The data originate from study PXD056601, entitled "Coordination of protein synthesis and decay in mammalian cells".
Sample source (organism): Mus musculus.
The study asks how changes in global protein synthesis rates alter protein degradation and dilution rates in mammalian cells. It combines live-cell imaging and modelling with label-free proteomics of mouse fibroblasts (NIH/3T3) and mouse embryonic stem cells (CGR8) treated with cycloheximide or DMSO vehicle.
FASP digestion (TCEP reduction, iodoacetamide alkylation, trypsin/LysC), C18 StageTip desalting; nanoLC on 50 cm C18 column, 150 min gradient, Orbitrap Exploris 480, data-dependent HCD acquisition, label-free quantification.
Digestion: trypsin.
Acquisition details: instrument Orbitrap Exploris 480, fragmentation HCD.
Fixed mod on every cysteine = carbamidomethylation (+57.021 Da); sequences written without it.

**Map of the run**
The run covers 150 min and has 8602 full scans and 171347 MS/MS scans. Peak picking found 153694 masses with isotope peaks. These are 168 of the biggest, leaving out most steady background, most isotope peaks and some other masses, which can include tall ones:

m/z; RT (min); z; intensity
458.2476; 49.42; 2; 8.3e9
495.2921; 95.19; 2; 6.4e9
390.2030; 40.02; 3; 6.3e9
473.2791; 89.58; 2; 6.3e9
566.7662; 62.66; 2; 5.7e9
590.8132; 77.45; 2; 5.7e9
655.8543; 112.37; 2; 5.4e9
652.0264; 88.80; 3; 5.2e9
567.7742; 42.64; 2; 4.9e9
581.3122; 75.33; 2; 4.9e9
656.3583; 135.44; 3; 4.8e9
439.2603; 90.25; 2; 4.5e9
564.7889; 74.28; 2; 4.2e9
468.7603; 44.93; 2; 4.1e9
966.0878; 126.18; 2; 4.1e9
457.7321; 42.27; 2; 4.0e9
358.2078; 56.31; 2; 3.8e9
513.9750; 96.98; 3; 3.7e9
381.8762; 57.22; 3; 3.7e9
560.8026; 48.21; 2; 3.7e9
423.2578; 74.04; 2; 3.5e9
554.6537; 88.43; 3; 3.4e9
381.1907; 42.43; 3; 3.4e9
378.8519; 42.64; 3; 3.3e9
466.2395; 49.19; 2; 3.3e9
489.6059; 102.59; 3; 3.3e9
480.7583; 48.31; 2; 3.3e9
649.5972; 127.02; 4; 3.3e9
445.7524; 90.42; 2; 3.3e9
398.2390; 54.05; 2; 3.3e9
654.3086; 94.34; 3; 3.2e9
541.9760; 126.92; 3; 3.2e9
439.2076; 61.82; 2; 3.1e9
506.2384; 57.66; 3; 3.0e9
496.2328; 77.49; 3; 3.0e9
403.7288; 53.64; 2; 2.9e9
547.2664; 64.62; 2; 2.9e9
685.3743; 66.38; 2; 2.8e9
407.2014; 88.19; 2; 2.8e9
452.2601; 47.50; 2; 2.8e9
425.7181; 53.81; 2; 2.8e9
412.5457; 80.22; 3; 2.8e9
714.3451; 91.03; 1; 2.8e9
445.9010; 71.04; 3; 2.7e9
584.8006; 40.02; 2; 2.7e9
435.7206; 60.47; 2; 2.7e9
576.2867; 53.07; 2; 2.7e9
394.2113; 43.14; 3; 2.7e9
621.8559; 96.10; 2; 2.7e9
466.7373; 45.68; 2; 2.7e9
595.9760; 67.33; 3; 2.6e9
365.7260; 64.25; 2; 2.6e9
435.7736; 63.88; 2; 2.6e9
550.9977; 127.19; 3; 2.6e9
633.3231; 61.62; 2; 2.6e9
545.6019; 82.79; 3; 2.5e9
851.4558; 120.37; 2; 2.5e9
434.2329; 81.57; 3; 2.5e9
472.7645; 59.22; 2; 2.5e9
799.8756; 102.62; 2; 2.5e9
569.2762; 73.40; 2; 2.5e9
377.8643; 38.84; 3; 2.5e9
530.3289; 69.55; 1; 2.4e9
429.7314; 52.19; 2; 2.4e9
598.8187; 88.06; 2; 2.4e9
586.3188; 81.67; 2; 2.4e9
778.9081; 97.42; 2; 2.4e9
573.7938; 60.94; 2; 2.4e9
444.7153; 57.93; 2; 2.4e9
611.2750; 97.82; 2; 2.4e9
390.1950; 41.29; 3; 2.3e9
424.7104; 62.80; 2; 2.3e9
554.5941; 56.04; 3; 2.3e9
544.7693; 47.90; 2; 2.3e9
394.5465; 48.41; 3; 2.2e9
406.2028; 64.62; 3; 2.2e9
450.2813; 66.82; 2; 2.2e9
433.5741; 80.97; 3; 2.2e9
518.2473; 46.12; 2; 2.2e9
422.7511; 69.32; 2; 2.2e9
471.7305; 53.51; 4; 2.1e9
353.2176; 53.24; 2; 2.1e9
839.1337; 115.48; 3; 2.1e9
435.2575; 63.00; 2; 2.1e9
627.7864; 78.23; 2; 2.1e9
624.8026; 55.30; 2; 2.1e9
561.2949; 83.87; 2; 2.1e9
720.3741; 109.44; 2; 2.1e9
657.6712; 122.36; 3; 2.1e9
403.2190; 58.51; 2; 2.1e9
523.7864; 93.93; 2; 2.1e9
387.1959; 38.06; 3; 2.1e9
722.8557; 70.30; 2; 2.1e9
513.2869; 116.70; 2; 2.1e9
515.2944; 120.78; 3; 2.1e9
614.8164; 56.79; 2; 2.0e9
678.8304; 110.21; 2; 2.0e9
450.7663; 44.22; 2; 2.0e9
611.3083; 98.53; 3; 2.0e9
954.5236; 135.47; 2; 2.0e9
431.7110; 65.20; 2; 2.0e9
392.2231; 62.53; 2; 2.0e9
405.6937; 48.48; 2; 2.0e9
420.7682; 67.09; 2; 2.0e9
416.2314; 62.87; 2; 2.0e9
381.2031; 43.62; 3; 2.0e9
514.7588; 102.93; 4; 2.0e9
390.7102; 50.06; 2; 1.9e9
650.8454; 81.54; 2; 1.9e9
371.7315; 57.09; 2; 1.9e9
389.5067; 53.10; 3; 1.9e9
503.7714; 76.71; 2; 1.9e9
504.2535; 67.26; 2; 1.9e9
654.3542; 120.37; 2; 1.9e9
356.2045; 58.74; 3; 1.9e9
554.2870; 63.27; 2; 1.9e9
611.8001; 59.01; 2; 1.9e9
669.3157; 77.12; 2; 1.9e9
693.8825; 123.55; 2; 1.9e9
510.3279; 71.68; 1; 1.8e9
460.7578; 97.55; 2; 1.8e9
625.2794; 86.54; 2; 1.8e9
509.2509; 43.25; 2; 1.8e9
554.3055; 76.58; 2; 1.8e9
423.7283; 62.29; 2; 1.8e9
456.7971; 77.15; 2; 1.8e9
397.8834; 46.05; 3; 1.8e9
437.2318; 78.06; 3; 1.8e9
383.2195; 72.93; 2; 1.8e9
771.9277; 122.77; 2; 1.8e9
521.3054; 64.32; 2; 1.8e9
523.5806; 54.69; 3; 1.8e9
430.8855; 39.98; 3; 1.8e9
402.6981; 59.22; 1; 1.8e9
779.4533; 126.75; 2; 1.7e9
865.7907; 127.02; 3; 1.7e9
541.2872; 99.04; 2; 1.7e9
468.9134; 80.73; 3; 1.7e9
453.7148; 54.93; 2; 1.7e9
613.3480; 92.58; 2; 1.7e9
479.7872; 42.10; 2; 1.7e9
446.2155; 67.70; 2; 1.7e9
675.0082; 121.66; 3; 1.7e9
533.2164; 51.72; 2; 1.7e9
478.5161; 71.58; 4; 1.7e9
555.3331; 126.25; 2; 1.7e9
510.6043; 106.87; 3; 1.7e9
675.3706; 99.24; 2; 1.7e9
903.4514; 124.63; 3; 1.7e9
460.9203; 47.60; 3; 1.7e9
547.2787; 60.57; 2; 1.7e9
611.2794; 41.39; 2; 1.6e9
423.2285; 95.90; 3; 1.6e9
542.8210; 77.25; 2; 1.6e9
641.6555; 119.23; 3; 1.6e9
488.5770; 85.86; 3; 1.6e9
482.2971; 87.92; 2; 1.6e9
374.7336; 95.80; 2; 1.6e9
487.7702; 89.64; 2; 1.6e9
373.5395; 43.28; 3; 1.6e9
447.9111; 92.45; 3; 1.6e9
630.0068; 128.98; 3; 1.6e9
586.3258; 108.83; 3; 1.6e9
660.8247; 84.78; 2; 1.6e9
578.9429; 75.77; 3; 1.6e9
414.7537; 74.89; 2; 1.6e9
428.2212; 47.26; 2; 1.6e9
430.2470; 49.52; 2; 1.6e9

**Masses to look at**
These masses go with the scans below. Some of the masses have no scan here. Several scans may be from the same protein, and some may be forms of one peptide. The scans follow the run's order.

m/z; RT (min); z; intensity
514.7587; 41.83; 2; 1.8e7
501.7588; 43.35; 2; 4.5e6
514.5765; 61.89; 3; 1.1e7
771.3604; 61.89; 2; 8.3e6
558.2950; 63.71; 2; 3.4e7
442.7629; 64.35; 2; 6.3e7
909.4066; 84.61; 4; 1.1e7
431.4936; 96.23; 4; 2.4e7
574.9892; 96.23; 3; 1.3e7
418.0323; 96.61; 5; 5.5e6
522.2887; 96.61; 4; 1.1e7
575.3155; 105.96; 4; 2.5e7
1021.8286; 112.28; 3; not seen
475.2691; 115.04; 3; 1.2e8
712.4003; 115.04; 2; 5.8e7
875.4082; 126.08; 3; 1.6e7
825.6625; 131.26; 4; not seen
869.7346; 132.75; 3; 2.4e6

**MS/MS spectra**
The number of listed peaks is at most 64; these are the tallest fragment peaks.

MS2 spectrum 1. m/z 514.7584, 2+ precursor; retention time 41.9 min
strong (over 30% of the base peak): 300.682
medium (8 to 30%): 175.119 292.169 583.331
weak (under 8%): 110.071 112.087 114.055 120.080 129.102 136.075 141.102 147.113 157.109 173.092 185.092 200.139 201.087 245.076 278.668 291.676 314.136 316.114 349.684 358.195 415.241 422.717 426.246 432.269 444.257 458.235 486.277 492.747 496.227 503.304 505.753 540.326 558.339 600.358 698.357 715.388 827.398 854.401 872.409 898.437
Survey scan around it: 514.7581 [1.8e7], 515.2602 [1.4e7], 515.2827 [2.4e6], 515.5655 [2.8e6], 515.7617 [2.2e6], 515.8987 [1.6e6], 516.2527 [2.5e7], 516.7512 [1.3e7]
Ions assigned:
175.119: y1
432.269: y3
503.304: y4
600.358: y5
300.682: y5^2
715.388: y6
358.195: y6^2
422.717: y7^2
458.235: y8^2
114.055: b1
185.092: b2
314.136: b3
854.401: b8
157.109: y1-18
415.241: y3-17
486.277: y4-17
583.331: y5-17
291.676: y5-18^2
292.169: y5-17^2
698.357: y6-17
349.684: y6-17^2
827.398: y7-17
898.437: y8-17
505.753: precursor-18^2
173.092: internal AT
201.087: internal AE
245.076: internal ED
316.114: internal AED
426.246: internal PATR
112.087: imm(R-17)
Peptide call: (ac)-AAEDPATRR (99%)
Source protein: N-acetylgalactosamine kinase (Galk2, Q68FH4)

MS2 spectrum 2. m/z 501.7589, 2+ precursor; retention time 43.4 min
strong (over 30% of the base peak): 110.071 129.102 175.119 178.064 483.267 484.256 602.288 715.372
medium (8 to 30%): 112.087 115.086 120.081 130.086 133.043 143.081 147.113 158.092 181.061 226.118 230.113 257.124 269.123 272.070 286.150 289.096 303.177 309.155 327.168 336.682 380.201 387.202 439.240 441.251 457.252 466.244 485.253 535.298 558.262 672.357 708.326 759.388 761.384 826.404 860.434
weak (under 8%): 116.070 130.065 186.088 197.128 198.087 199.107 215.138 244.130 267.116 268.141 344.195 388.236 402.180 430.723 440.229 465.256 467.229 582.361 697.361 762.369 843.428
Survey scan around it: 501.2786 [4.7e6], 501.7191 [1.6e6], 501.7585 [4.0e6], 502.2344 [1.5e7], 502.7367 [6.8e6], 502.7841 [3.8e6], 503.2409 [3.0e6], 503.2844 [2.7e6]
Ions assigned:
175.119: y1
388.236: y3
535.298: y4
672.357: y5
336.682: y5^2
759.388: y6
380.201: y6^2
860.434: y7
430.723: y7^2
466.244: y8^2
143.081: b2
244.130: b3
158.092: y1-17
226.118: b3-18
115.086: a2
110.071: imm(H)
112.087: imm(R-17)
120.081: imm(F)
Peptide call: AATSHFNVR (99%)
Source protein: N-acetylgalactosamine kinase (Galk2, Q68FH4)
Probably co-isolated: CQLTPNDR (2+, m/z 502.24): b2 289.096, b3 402.180, y5 602.288, y6 715.372, y7 843.428

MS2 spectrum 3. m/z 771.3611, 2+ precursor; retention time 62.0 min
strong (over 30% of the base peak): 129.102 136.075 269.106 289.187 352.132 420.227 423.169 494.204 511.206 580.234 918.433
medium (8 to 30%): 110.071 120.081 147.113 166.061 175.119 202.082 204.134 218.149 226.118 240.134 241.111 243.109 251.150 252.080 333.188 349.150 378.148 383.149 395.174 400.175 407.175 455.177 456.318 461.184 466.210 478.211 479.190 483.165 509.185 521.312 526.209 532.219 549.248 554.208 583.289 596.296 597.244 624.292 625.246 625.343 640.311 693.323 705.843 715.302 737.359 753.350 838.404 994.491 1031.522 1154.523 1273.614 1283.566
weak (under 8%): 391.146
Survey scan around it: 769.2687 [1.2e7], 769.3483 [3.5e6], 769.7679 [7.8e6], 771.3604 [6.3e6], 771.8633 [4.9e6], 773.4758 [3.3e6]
Ions assigned:
147.113: y1
204.134: y2
479.190: y4
580.234: y5
693.323: y6
918.433: y8
1031.522: y9
1273.614: y11
705.843: y12^2
269.106: b2
383.149: b3
511.206: b4
624.292: b5
129.102: y1-18
461.184: y4-18
241.111: a2
596.296: a5
715.302: internal PQITCD
110.071: imm(H)
Peptide call: MHNQIPQITCDGK (99%)
Source protein: ATP-dependent RNA helicase DDX1 (Ddx1, Q91VR5)

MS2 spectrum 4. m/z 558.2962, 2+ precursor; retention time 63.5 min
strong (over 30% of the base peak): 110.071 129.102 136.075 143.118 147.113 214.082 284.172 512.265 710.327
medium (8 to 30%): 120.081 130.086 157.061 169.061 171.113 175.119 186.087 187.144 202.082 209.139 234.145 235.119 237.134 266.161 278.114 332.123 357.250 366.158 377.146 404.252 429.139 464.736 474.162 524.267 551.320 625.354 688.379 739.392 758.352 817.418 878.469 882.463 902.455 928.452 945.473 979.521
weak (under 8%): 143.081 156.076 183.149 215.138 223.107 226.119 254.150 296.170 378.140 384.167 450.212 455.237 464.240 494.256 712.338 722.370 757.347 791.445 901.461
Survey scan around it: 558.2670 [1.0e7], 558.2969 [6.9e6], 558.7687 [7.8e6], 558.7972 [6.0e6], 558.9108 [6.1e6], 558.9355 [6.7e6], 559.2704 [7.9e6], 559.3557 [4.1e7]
Ions assigned:
147.113: y1
234.145: y2
404.252: y4
551.320: y5
688.379: y6
817.418: y7
945.473: y8
171.113: b2
712.338: b6
129.102: y1-18
130.086: y1-17
928.452: y8-17
464.240: y8-18^2
464.736: y8-17^2
143.118: a2
455.237: internal HFGL
110.071: imm(H)
120.081: imm(F)
Peptide call: GIQEHFGLSK (99%)
Source protein: N-acetylgalactosamine kinase (Galk2, Q68FH4)

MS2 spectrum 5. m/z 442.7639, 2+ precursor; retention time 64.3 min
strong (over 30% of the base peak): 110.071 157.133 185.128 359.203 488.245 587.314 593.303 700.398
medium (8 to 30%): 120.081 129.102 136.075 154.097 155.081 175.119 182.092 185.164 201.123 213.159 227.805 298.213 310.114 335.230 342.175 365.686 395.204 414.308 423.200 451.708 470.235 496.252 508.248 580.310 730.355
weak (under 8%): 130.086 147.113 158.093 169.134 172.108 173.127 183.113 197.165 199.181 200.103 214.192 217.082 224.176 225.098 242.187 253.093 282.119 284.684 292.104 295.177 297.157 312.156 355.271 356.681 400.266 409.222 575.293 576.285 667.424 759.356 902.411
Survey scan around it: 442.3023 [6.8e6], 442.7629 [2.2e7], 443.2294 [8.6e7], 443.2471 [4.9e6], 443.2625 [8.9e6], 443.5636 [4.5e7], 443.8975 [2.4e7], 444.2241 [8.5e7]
Ions assigned:
175.119: y1
359.203: y3
488.245: y4
587.314: y5
700.398: y6
185.128: b2
298.213: b3
158.093: y1-17
342.175: y3-17
470.235: y4-18
157.133: a2
185.164: internal IV-28
213.159: internal IV
Peptide call: ALIVEPSR (99%)
Source protein: ATP-dependent RNA helicase DDX1 (Ddx1, Q91VR5)

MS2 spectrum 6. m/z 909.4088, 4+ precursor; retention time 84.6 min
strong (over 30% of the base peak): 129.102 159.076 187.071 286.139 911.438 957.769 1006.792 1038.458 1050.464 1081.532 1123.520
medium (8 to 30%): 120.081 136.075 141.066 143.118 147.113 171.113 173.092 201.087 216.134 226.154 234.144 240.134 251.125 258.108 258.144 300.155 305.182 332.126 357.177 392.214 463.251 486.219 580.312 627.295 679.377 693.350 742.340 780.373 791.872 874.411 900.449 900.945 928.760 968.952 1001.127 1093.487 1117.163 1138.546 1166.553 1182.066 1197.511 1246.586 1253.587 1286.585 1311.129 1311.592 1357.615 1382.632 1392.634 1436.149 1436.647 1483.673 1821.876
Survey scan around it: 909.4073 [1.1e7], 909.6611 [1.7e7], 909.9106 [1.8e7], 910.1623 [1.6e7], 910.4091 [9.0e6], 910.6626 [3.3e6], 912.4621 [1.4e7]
Ions assigned:
147.113: y1
234.144: y2
305.182: y3
392.214: y4
463.251: y5
780.373: y8
1038.458: y10
1166.553: y11
1253.587: y12
627.295: y12^2
1382.632: y13
1483.673: y14
742.340: y14^2
791.872: y15^2
1821.876: y18
911.438: y18^2
968.952: y19^2
1081.532: y21^2
1138.546: y22^2
1182.066: y23^2
1246.586: y24^2
874.411: y25^3
1392.634: y26^2
928.760: y26^3
1436.149: y27^2
957.769: y27^3
1006.792: y28^3
1050.464: y29^3
1093.487: y30^3
1117.163: y31^3
187.071: b2
286.139: b3
357.177: b4
486.219: b5
129.102: y1-18
216.134: y2-18
159.076: a2
258.144: a3
143.118: internal VA-28
171.113: internal VA
173.092: internal AE-28
201.087: internal AE
226.154: internal PK
240.134: internal PAA
300.155: internal EVA
332.126: internal AEM
580.312: internal PKDPAA
120.081: imm(F)
136.075: imm(Y)
1436.647: y27^2 iso1
Peptide call: GEVAEMFSYEESNPKDPAAVTESKEESTEASASK (99%)
Source protein: a variant or close relative of Signal peptide peptidase (Hm13, Q9D8V0)

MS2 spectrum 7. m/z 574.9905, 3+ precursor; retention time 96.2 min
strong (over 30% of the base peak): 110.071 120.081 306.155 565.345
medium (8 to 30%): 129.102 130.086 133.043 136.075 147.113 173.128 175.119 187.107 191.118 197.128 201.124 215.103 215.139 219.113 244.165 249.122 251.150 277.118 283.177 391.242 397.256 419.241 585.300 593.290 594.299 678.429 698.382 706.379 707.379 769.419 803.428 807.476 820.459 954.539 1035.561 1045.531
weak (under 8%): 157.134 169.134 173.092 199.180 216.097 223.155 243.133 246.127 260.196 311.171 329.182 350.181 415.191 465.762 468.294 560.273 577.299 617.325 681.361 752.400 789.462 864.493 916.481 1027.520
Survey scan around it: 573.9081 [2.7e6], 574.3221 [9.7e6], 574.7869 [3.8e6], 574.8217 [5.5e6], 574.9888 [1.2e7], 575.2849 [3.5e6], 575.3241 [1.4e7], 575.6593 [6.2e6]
Ions assigned:
147.113: y1
260.196: y2
397.256: y3
468.294: y4
565.345: y5
283.177: y5^2
678.429: y6
807.476: y7
954.539: y8
415.191: b4
585.300: b6
698.382: b7
769.419: b8
916.481: b9
1045.531: b10
129.102: y1-18
130.086: y1-17
789.462: y7-18
681.361: b7-17
752.400: b8-17
1027.520: b10-18
191.118: internal AF-28
215.139: internal EI-28
219.113: internal AF
223.155: internal HI-28
243.133: internal EI
249.122: internal FE-28
251.150: internal HI
277.118: internal FE
306.155: internal PAH
419.241: internal IPAH
110.071: imm(H)
120.081: imm(F)
Peptide call: NGKDLGLAFEIPAHIK (99%)
Source protein: ATP-dependent RNA helicase DDX1 (Ddx1, Q91VR5)

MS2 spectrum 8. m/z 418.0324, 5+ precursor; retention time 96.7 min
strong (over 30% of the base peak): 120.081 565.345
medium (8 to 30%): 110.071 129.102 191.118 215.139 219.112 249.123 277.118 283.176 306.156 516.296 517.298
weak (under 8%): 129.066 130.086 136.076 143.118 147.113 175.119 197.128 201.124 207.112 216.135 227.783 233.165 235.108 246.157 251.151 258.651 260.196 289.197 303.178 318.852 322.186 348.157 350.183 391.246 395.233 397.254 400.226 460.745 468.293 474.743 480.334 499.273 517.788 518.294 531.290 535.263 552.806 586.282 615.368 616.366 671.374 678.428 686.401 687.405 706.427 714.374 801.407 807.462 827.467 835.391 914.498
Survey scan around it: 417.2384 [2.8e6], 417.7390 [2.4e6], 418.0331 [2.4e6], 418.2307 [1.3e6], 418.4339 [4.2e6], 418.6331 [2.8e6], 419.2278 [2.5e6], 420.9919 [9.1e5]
Relative to scan 7, this peptide measures about 363.18 Da heavier. Shared peaks include that scan's y1, y2, y3, y4, y5, y5^2 and y6.
Ions assigned:
147.113: y1
260.196: y2
397.254: y3
468.293: y4
565.345: y5
283.176: y5^2
678.428: y6
318.852: y8^3
235.108: b2
474.743: b9^2
531.290: b10^2
129.102: y1-18
130.086: y1-17
395.233: y7-18^2
801.407: b15-17^2
207.112: a2
191.118: internal AF-28
216.135: internal SK
219.112: internal AF
249.123: internal FE-28
251.151: internal HI
277.118: internal FE
306.156: internal PAH
322.186: internal AHI
348.157: internal AFE
110.071: imm(H)
120.081: imm(F)
Peptide call: FSKN(deam)GKDLGLAFEIPAHIK (90%)
Source protein: ATP-dependent RNA helicase DDX1 (Ddx1, Q91VR5)

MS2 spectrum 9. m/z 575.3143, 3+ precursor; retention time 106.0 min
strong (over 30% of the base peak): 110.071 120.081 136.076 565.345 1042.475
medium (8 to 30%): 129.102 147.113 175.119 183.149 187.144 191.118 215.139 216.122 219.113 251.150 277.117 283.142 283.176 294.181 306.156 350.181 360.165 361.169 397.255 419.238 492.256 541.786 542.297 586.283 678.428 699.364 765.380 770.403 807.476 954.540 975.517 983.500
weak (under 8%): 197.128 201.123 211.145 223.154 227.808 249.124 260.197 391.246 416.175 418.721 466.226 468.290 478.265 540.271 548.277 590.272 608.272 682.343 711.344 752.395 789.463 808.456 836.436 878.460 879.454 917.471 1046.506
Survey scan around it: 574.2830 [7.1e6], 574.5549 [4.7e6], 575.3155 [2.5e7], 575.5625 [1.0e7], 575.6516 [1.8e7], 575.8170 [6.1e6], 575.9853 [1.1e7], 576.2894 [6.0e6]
Compared with scan 7, the neutral mass is about 0.97 Da heavier. Recurring here: that scan's y2, y3, y4, y5, y5^2, y6, y7 and y8. Moved by the same mass: that scan's b6 to 586.283, b7 to 699.364, b8 to 770.403, b9 to 917.471, b10 to 1046.506.
Ions assigned:
147.113: y1
260.197: y2
397.255: y3
468.290: y4
565.345: y5
283.176: y5^2
678.428: y6
807.476: y7
954.540: y8
416.175: b4
586.283: b6
699.364: b7
770.403: b8
917.471: b9
1046.506: b10
129.102: y1-18
789.463: y7-18
283.142: b3-18
682.343: b7-17
752.395: b8-18
183.149: internal IP-28
191.118: internal AF-28
211.145: internal IP
219.113: internal AF
223.154: internal HI-28
249.124: internal FE-28
251.150: internal HI
277.117: internal FE
306.156: internal PAH
419.238: internal IPAH
110.071: imm(H)
120.081: imm(F)
Peptide call: N(deam)GKDLGLAFEIPAHIK (95%)
Source protein: ATP-dependent RNA helicase DDX1 (Ddx1, Q91VR5)

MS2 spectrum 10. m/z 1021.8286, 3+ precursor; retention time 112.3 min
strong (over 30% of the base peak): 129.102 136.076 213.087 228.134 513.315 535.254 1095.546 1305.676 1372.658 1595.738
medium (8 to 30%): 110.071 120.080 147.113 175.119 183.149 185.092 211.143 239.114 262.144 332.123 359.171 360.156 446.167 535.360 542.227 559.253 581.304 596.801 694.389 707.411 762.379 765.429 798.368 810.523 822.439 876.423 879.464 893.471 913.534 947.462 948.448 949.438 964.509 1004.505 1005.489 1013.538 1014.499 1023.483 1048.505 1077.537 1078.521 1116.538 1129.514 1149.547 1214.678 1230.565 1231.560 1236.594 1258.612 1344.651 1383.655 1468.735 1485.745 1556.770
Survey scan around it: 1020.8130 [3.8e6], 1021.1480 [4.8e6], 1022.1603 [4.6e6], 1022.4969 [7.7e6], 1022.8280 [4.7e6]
Ions assigned:
147.113: y1
262.144: y2
535.254: y4
762.379: y6
876.423: y7
947.462: y8
1048.505: y9
1149.547: y10
1236.594: y11
1383.655: y12
1595.738: y14
798.368: y14^2
239.114: b2
581.304: b5
694.389: b6
765.429: b7
879.464: b8
1095.546: b10
596.801: b11^2
1305.676: b12
1468.735: b13
129.102: y1-18
1077.537: b10-18
1078.521: b10-17
949.438: b17-17^2
183.149: internal PL-28
185.092: internal DP-28
211.143: internal PL
213.087: internal DP
360.156: internal PDF
110.071: imm(H)
120.080: imm(F)
136.076: imm(Y)
Peptide call: THTLQLANTDPLYPDFSTTANNICIDK (99%)
Source protein: N-acetylgalactosamine kinase (Galk2, Q68FH4)
Probably co-isolated: LNMEAINYMAADGDFKIK (2+, m/z 1022.50): b2 228.134, y4 535.360, b5 559.253, y6 707.411, y7 822.439, y8 893.471, y9 964.509, y11 1258.612, y12 1372.658, y13 1485.745, y14 1556.770

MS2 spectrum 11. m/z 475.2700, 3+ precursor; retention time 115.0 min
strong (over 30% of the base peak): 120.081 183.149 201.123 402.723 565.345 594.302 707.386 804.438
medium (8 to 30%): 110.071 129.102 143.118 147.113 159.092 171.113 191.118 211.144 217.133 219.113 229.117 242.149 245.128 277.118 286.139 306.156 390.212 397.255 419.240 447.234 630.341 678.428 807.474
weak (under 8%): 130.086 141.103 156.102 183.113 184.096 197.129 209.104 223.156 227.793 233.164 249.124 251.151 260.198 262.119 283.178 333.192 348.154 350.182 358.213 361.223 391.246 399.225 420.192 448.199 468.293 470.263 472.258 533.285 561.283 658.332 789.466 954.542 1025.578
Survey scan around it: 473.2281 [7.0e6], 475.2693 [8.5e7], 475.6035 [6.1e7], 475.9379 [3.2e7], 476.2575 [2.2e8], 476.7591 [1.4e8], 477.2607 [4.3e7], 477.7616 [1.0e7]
Compared with scan 7, this peptide measures about 299.16 Da lighter. Recurring here: that scan's y2, y3, y4, y5, y5^2, y6, y7 and y8. Shifted by that mass: that scan's b6 to 286.139 (b3 here), b7 to 399.225 (b4 here), b8 to 470.263 (b5 here).
Ions assigned:
147.113: y1
260.198: y2
397.255: y3
468.293: y4
565.345: y5
283.178: y5^2
678.428: y6
807.474: y7
954.542: y8
1025.578: y9
229.117: b2
286.139: b3
399.225: b4
470.263: b5
129.102: y1-18
130.086: y1-17
789.466: y7-18
630.341: b12-18^2
201.123: a2
242.149: internal GLA
306.156: internal PAH
348.154: internal AFE
419.240: internal IPAH
110.071: imm(H)
120.081: imm(F)
Peptide call: DLGLAFEIPAHIK (99%)
Source protein: ATP-dependent RNA helicase DDX1 (Ddx1, Q91VR5)
Probably co-isolated: FPLFGGWK (2+, m/z 476.26): b2 245.128, y2 333.192, b3 358.213, y3 390.212, y4 447.234, y5 594.302, y6 707.386, y7 804.438

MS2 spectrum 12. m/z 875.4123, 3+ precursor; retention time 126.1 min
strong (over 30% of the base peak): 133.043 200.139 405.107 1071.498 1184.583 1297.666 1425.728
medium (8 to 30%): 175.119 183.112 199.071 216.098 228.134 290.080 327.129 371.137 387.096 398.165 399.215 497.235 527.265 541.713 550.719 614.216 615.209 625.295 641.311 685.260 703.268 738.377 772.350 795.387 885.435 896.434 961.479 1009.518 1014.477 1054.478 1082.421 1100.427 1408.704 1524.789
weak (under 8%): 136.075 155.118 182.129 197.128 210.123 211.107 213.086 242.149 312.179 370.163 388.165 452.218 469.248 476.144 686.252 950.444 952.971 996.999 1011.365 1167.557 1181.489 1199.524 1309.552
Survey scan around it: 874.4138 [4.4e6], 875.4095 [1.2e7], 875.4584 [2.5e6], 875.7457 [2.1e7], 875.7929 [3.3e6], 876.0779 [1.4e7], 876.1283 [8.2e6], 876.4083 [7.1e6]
Ions assigned:
175.119: y1
312.179: y2
527.265: y4
641.311: y5
772.350: y6
885.435: y7
1014.477: y8
1071.498: y9
1184.583: y10
1297.666: y11
1425.728: y12
1524.789: y13
961.479: y17^2
996.999: y18^2
228.134: b2
388.165: b3
703.268: b6
1100.427: b10
1054.478: y9-17
1167.557: y10-17
1408.704: y12-17
952.971: y17-17^2
210.123: b2-18
211.107: b2-17
371.137: b3-17
615.209: b5-17
685.260: b6-18
1082.421: b10-18
1181.489: b11-18
1309.552: b12-18
200.139: a2
213.086: internal PD
216.098: internal QS
242.149: internal QL
290.080: internal CE
327.129: internal PDN
387.096: internal CED-18
398.165: internal APDN
405.107: internal CED
476.144: internal CEDA
497.235: internal PDNAV
625.295: internal PDNAVQ
133.043: imm(C(cam))
Peptide call: QVCEDAPDNAVQLLGELMNQSHR (99%)
Source protein: N-acetylgalactosamine kinase (Galk2, Q68FH4)

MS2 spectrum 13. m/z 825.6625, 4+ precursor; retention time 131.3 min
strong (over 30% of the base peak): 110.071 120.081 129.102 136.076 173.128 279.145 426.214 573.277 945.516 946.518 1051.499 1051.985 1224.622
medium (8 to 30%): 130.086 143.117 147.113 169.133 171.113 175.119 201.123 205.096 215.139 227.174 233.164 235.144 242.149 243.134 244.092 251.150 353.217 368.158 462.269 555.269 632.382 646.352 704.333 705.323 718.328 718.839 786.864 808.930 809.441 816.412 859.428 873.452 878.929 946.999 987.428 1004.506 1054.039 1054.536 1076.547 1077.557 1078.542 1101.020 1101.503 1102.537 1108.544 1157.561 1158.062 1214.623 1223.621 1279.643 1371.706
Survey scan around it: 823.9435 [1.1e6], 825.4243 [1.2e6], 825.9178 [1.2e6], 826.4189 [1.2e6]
Ions assigned:
175.119: y1
718.328: y11^2
786.864: y12^2
878.929: y14^2
1051.499: y17^2
1101.020: y18^2
1157.561: y19^2
1279.643: y21^2
171.113: b2
873.452: b8
353.217: b4-18
143.117: a2
110.071: imm(H)
136.076: imm(Y)
1158.062: y19^2 iso1
Peptide call: LGISLEEMLLVTEDALHPEPYSREEICR (90%)
Source protein: N-acetylgalactosamine kinase (Galk2, Q68FH4)

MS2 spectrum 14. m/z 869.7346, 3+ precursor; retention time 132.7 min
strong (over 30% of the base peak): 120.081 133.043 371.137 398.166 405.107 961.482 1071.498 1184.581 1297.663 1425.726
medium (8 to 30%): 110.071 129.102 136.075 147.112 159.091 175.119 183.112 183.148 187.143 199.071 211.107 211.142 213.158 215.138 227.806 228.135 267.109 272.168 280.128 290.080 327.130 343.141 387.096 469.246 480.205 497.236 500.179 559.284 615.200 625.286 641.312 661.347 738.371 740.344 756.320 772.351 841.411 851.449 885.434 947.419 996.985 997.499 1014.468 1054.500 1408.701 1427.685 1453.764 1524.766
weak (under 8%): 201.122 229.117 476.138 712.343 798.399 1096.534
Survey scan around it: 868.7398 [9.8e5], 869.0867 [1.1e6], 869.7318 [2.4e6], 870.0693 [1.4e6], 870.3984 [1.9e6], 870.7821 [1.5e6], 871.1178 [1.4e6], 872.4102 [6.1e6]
Relative to scan 12, this peptide measures about 17.03 Da lighter. Recurring here: that scan's y7, y8, y9, y10, y11, y12, y17^2 and y18^2. Shifted by that mass: scan 12's b2 to 211.107, b3 to 371.137.
Ions assigned:
175.119: y1
641.312: y5
772.351: y6
885.434: y7
1014.468: y8
1071.498: y9
1184.581: y10
1297.663: y11
1425.726: y12
961.482: y17^2
996.985: y18^2
1054.500: y19^2
211.107: b2
371.137: b3
500.179: b4
615.200: b5
1408.701: y12-17
183.112: a2
343.141: a3
228.135: internal VQ
290.080: internal CE
327.130: internal PDN
387.096: internal CED-18
398.166: internal APDN
405.107: internal CED
497.236: internal PDNAV
110.071: imm(H)
133.043: imm(C(cam))
Peptide call: (pyro)-QVCEDAPDNAVQLLGELMNQSHR (99%)
Source protein: N-acetylgalactosamine kinase (Galk2, Q68FH4)

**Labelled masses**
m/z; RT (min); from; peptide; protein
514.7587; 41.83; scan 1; (ac)-AAEDPATRR; Galk2
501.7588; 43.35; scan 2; AATSHFNVR; Galk2
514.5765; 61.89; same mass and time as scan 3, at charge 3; MHNQIPQITCDGK; Ddx1
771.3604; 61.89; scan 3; MHNQIPQITCDGK; Ddx1
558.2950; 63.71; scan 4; GIQEHFGLSK; Galk2
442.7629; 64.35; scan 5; ALIVEPSR; Ddx1
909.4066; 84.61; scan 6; GEVAEMFSYEESNPKDPAAVTESKEESTEASASK; a variant or close relative of Hm13
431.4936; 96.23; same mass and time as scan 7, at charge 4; NGKDLGLAFEIPAHIK; Ddx1
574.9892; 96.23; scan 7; NGKDLGLAFEIPAHIK; Ddx1
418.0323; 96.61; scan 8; FSKN(deam)GKDLGLAFEIPAHIK; Ddx1
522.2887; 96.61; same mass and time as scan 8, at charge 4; FSKN(deam)GKDLGLAFEIPAHIK; Ddx1
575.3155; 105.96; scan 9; N(deam)GKDLGLAFEIPAHIK; Ddx1
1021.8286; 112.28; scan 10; THTLQLANTDPLYPDFSTTANNICIDK; Galk2
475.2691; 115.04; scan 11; DLGLAFEIPAHIK; Ddx1
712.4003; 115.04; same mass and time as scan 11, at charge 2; DLGLAFEIPAHIK; Ddx1
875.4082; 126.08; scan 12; QVCEDAPDNAVQLLGELMNQSHR; Galk2
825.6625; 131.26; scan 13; LGISLEEMLLVTEDALHPEPYSREEICR; Galk2
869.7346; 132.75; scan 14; (pyro)-QVCEDAPDNAVQLLGELMNQSHR; Galk2

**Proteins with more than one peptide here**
- Scans 1, 2, 4, 10, 12, 13 and 14: 6 peptides of N-acetylgalactosamine kinase (Galk2, Q68FH4). These scans cover residues 2-10, 76-102, 117-126, 235-243, 275-302 and 347-369 of its 458 residues.
- Scans 3, 5, 7, 8, 9 and 11: 5 peptides of ATP-dependent RNA helicase DDX1 (Ddx1, Q91VR5). These scans cover residues 205-223, 289-296 and 387-399 of its 740 residues.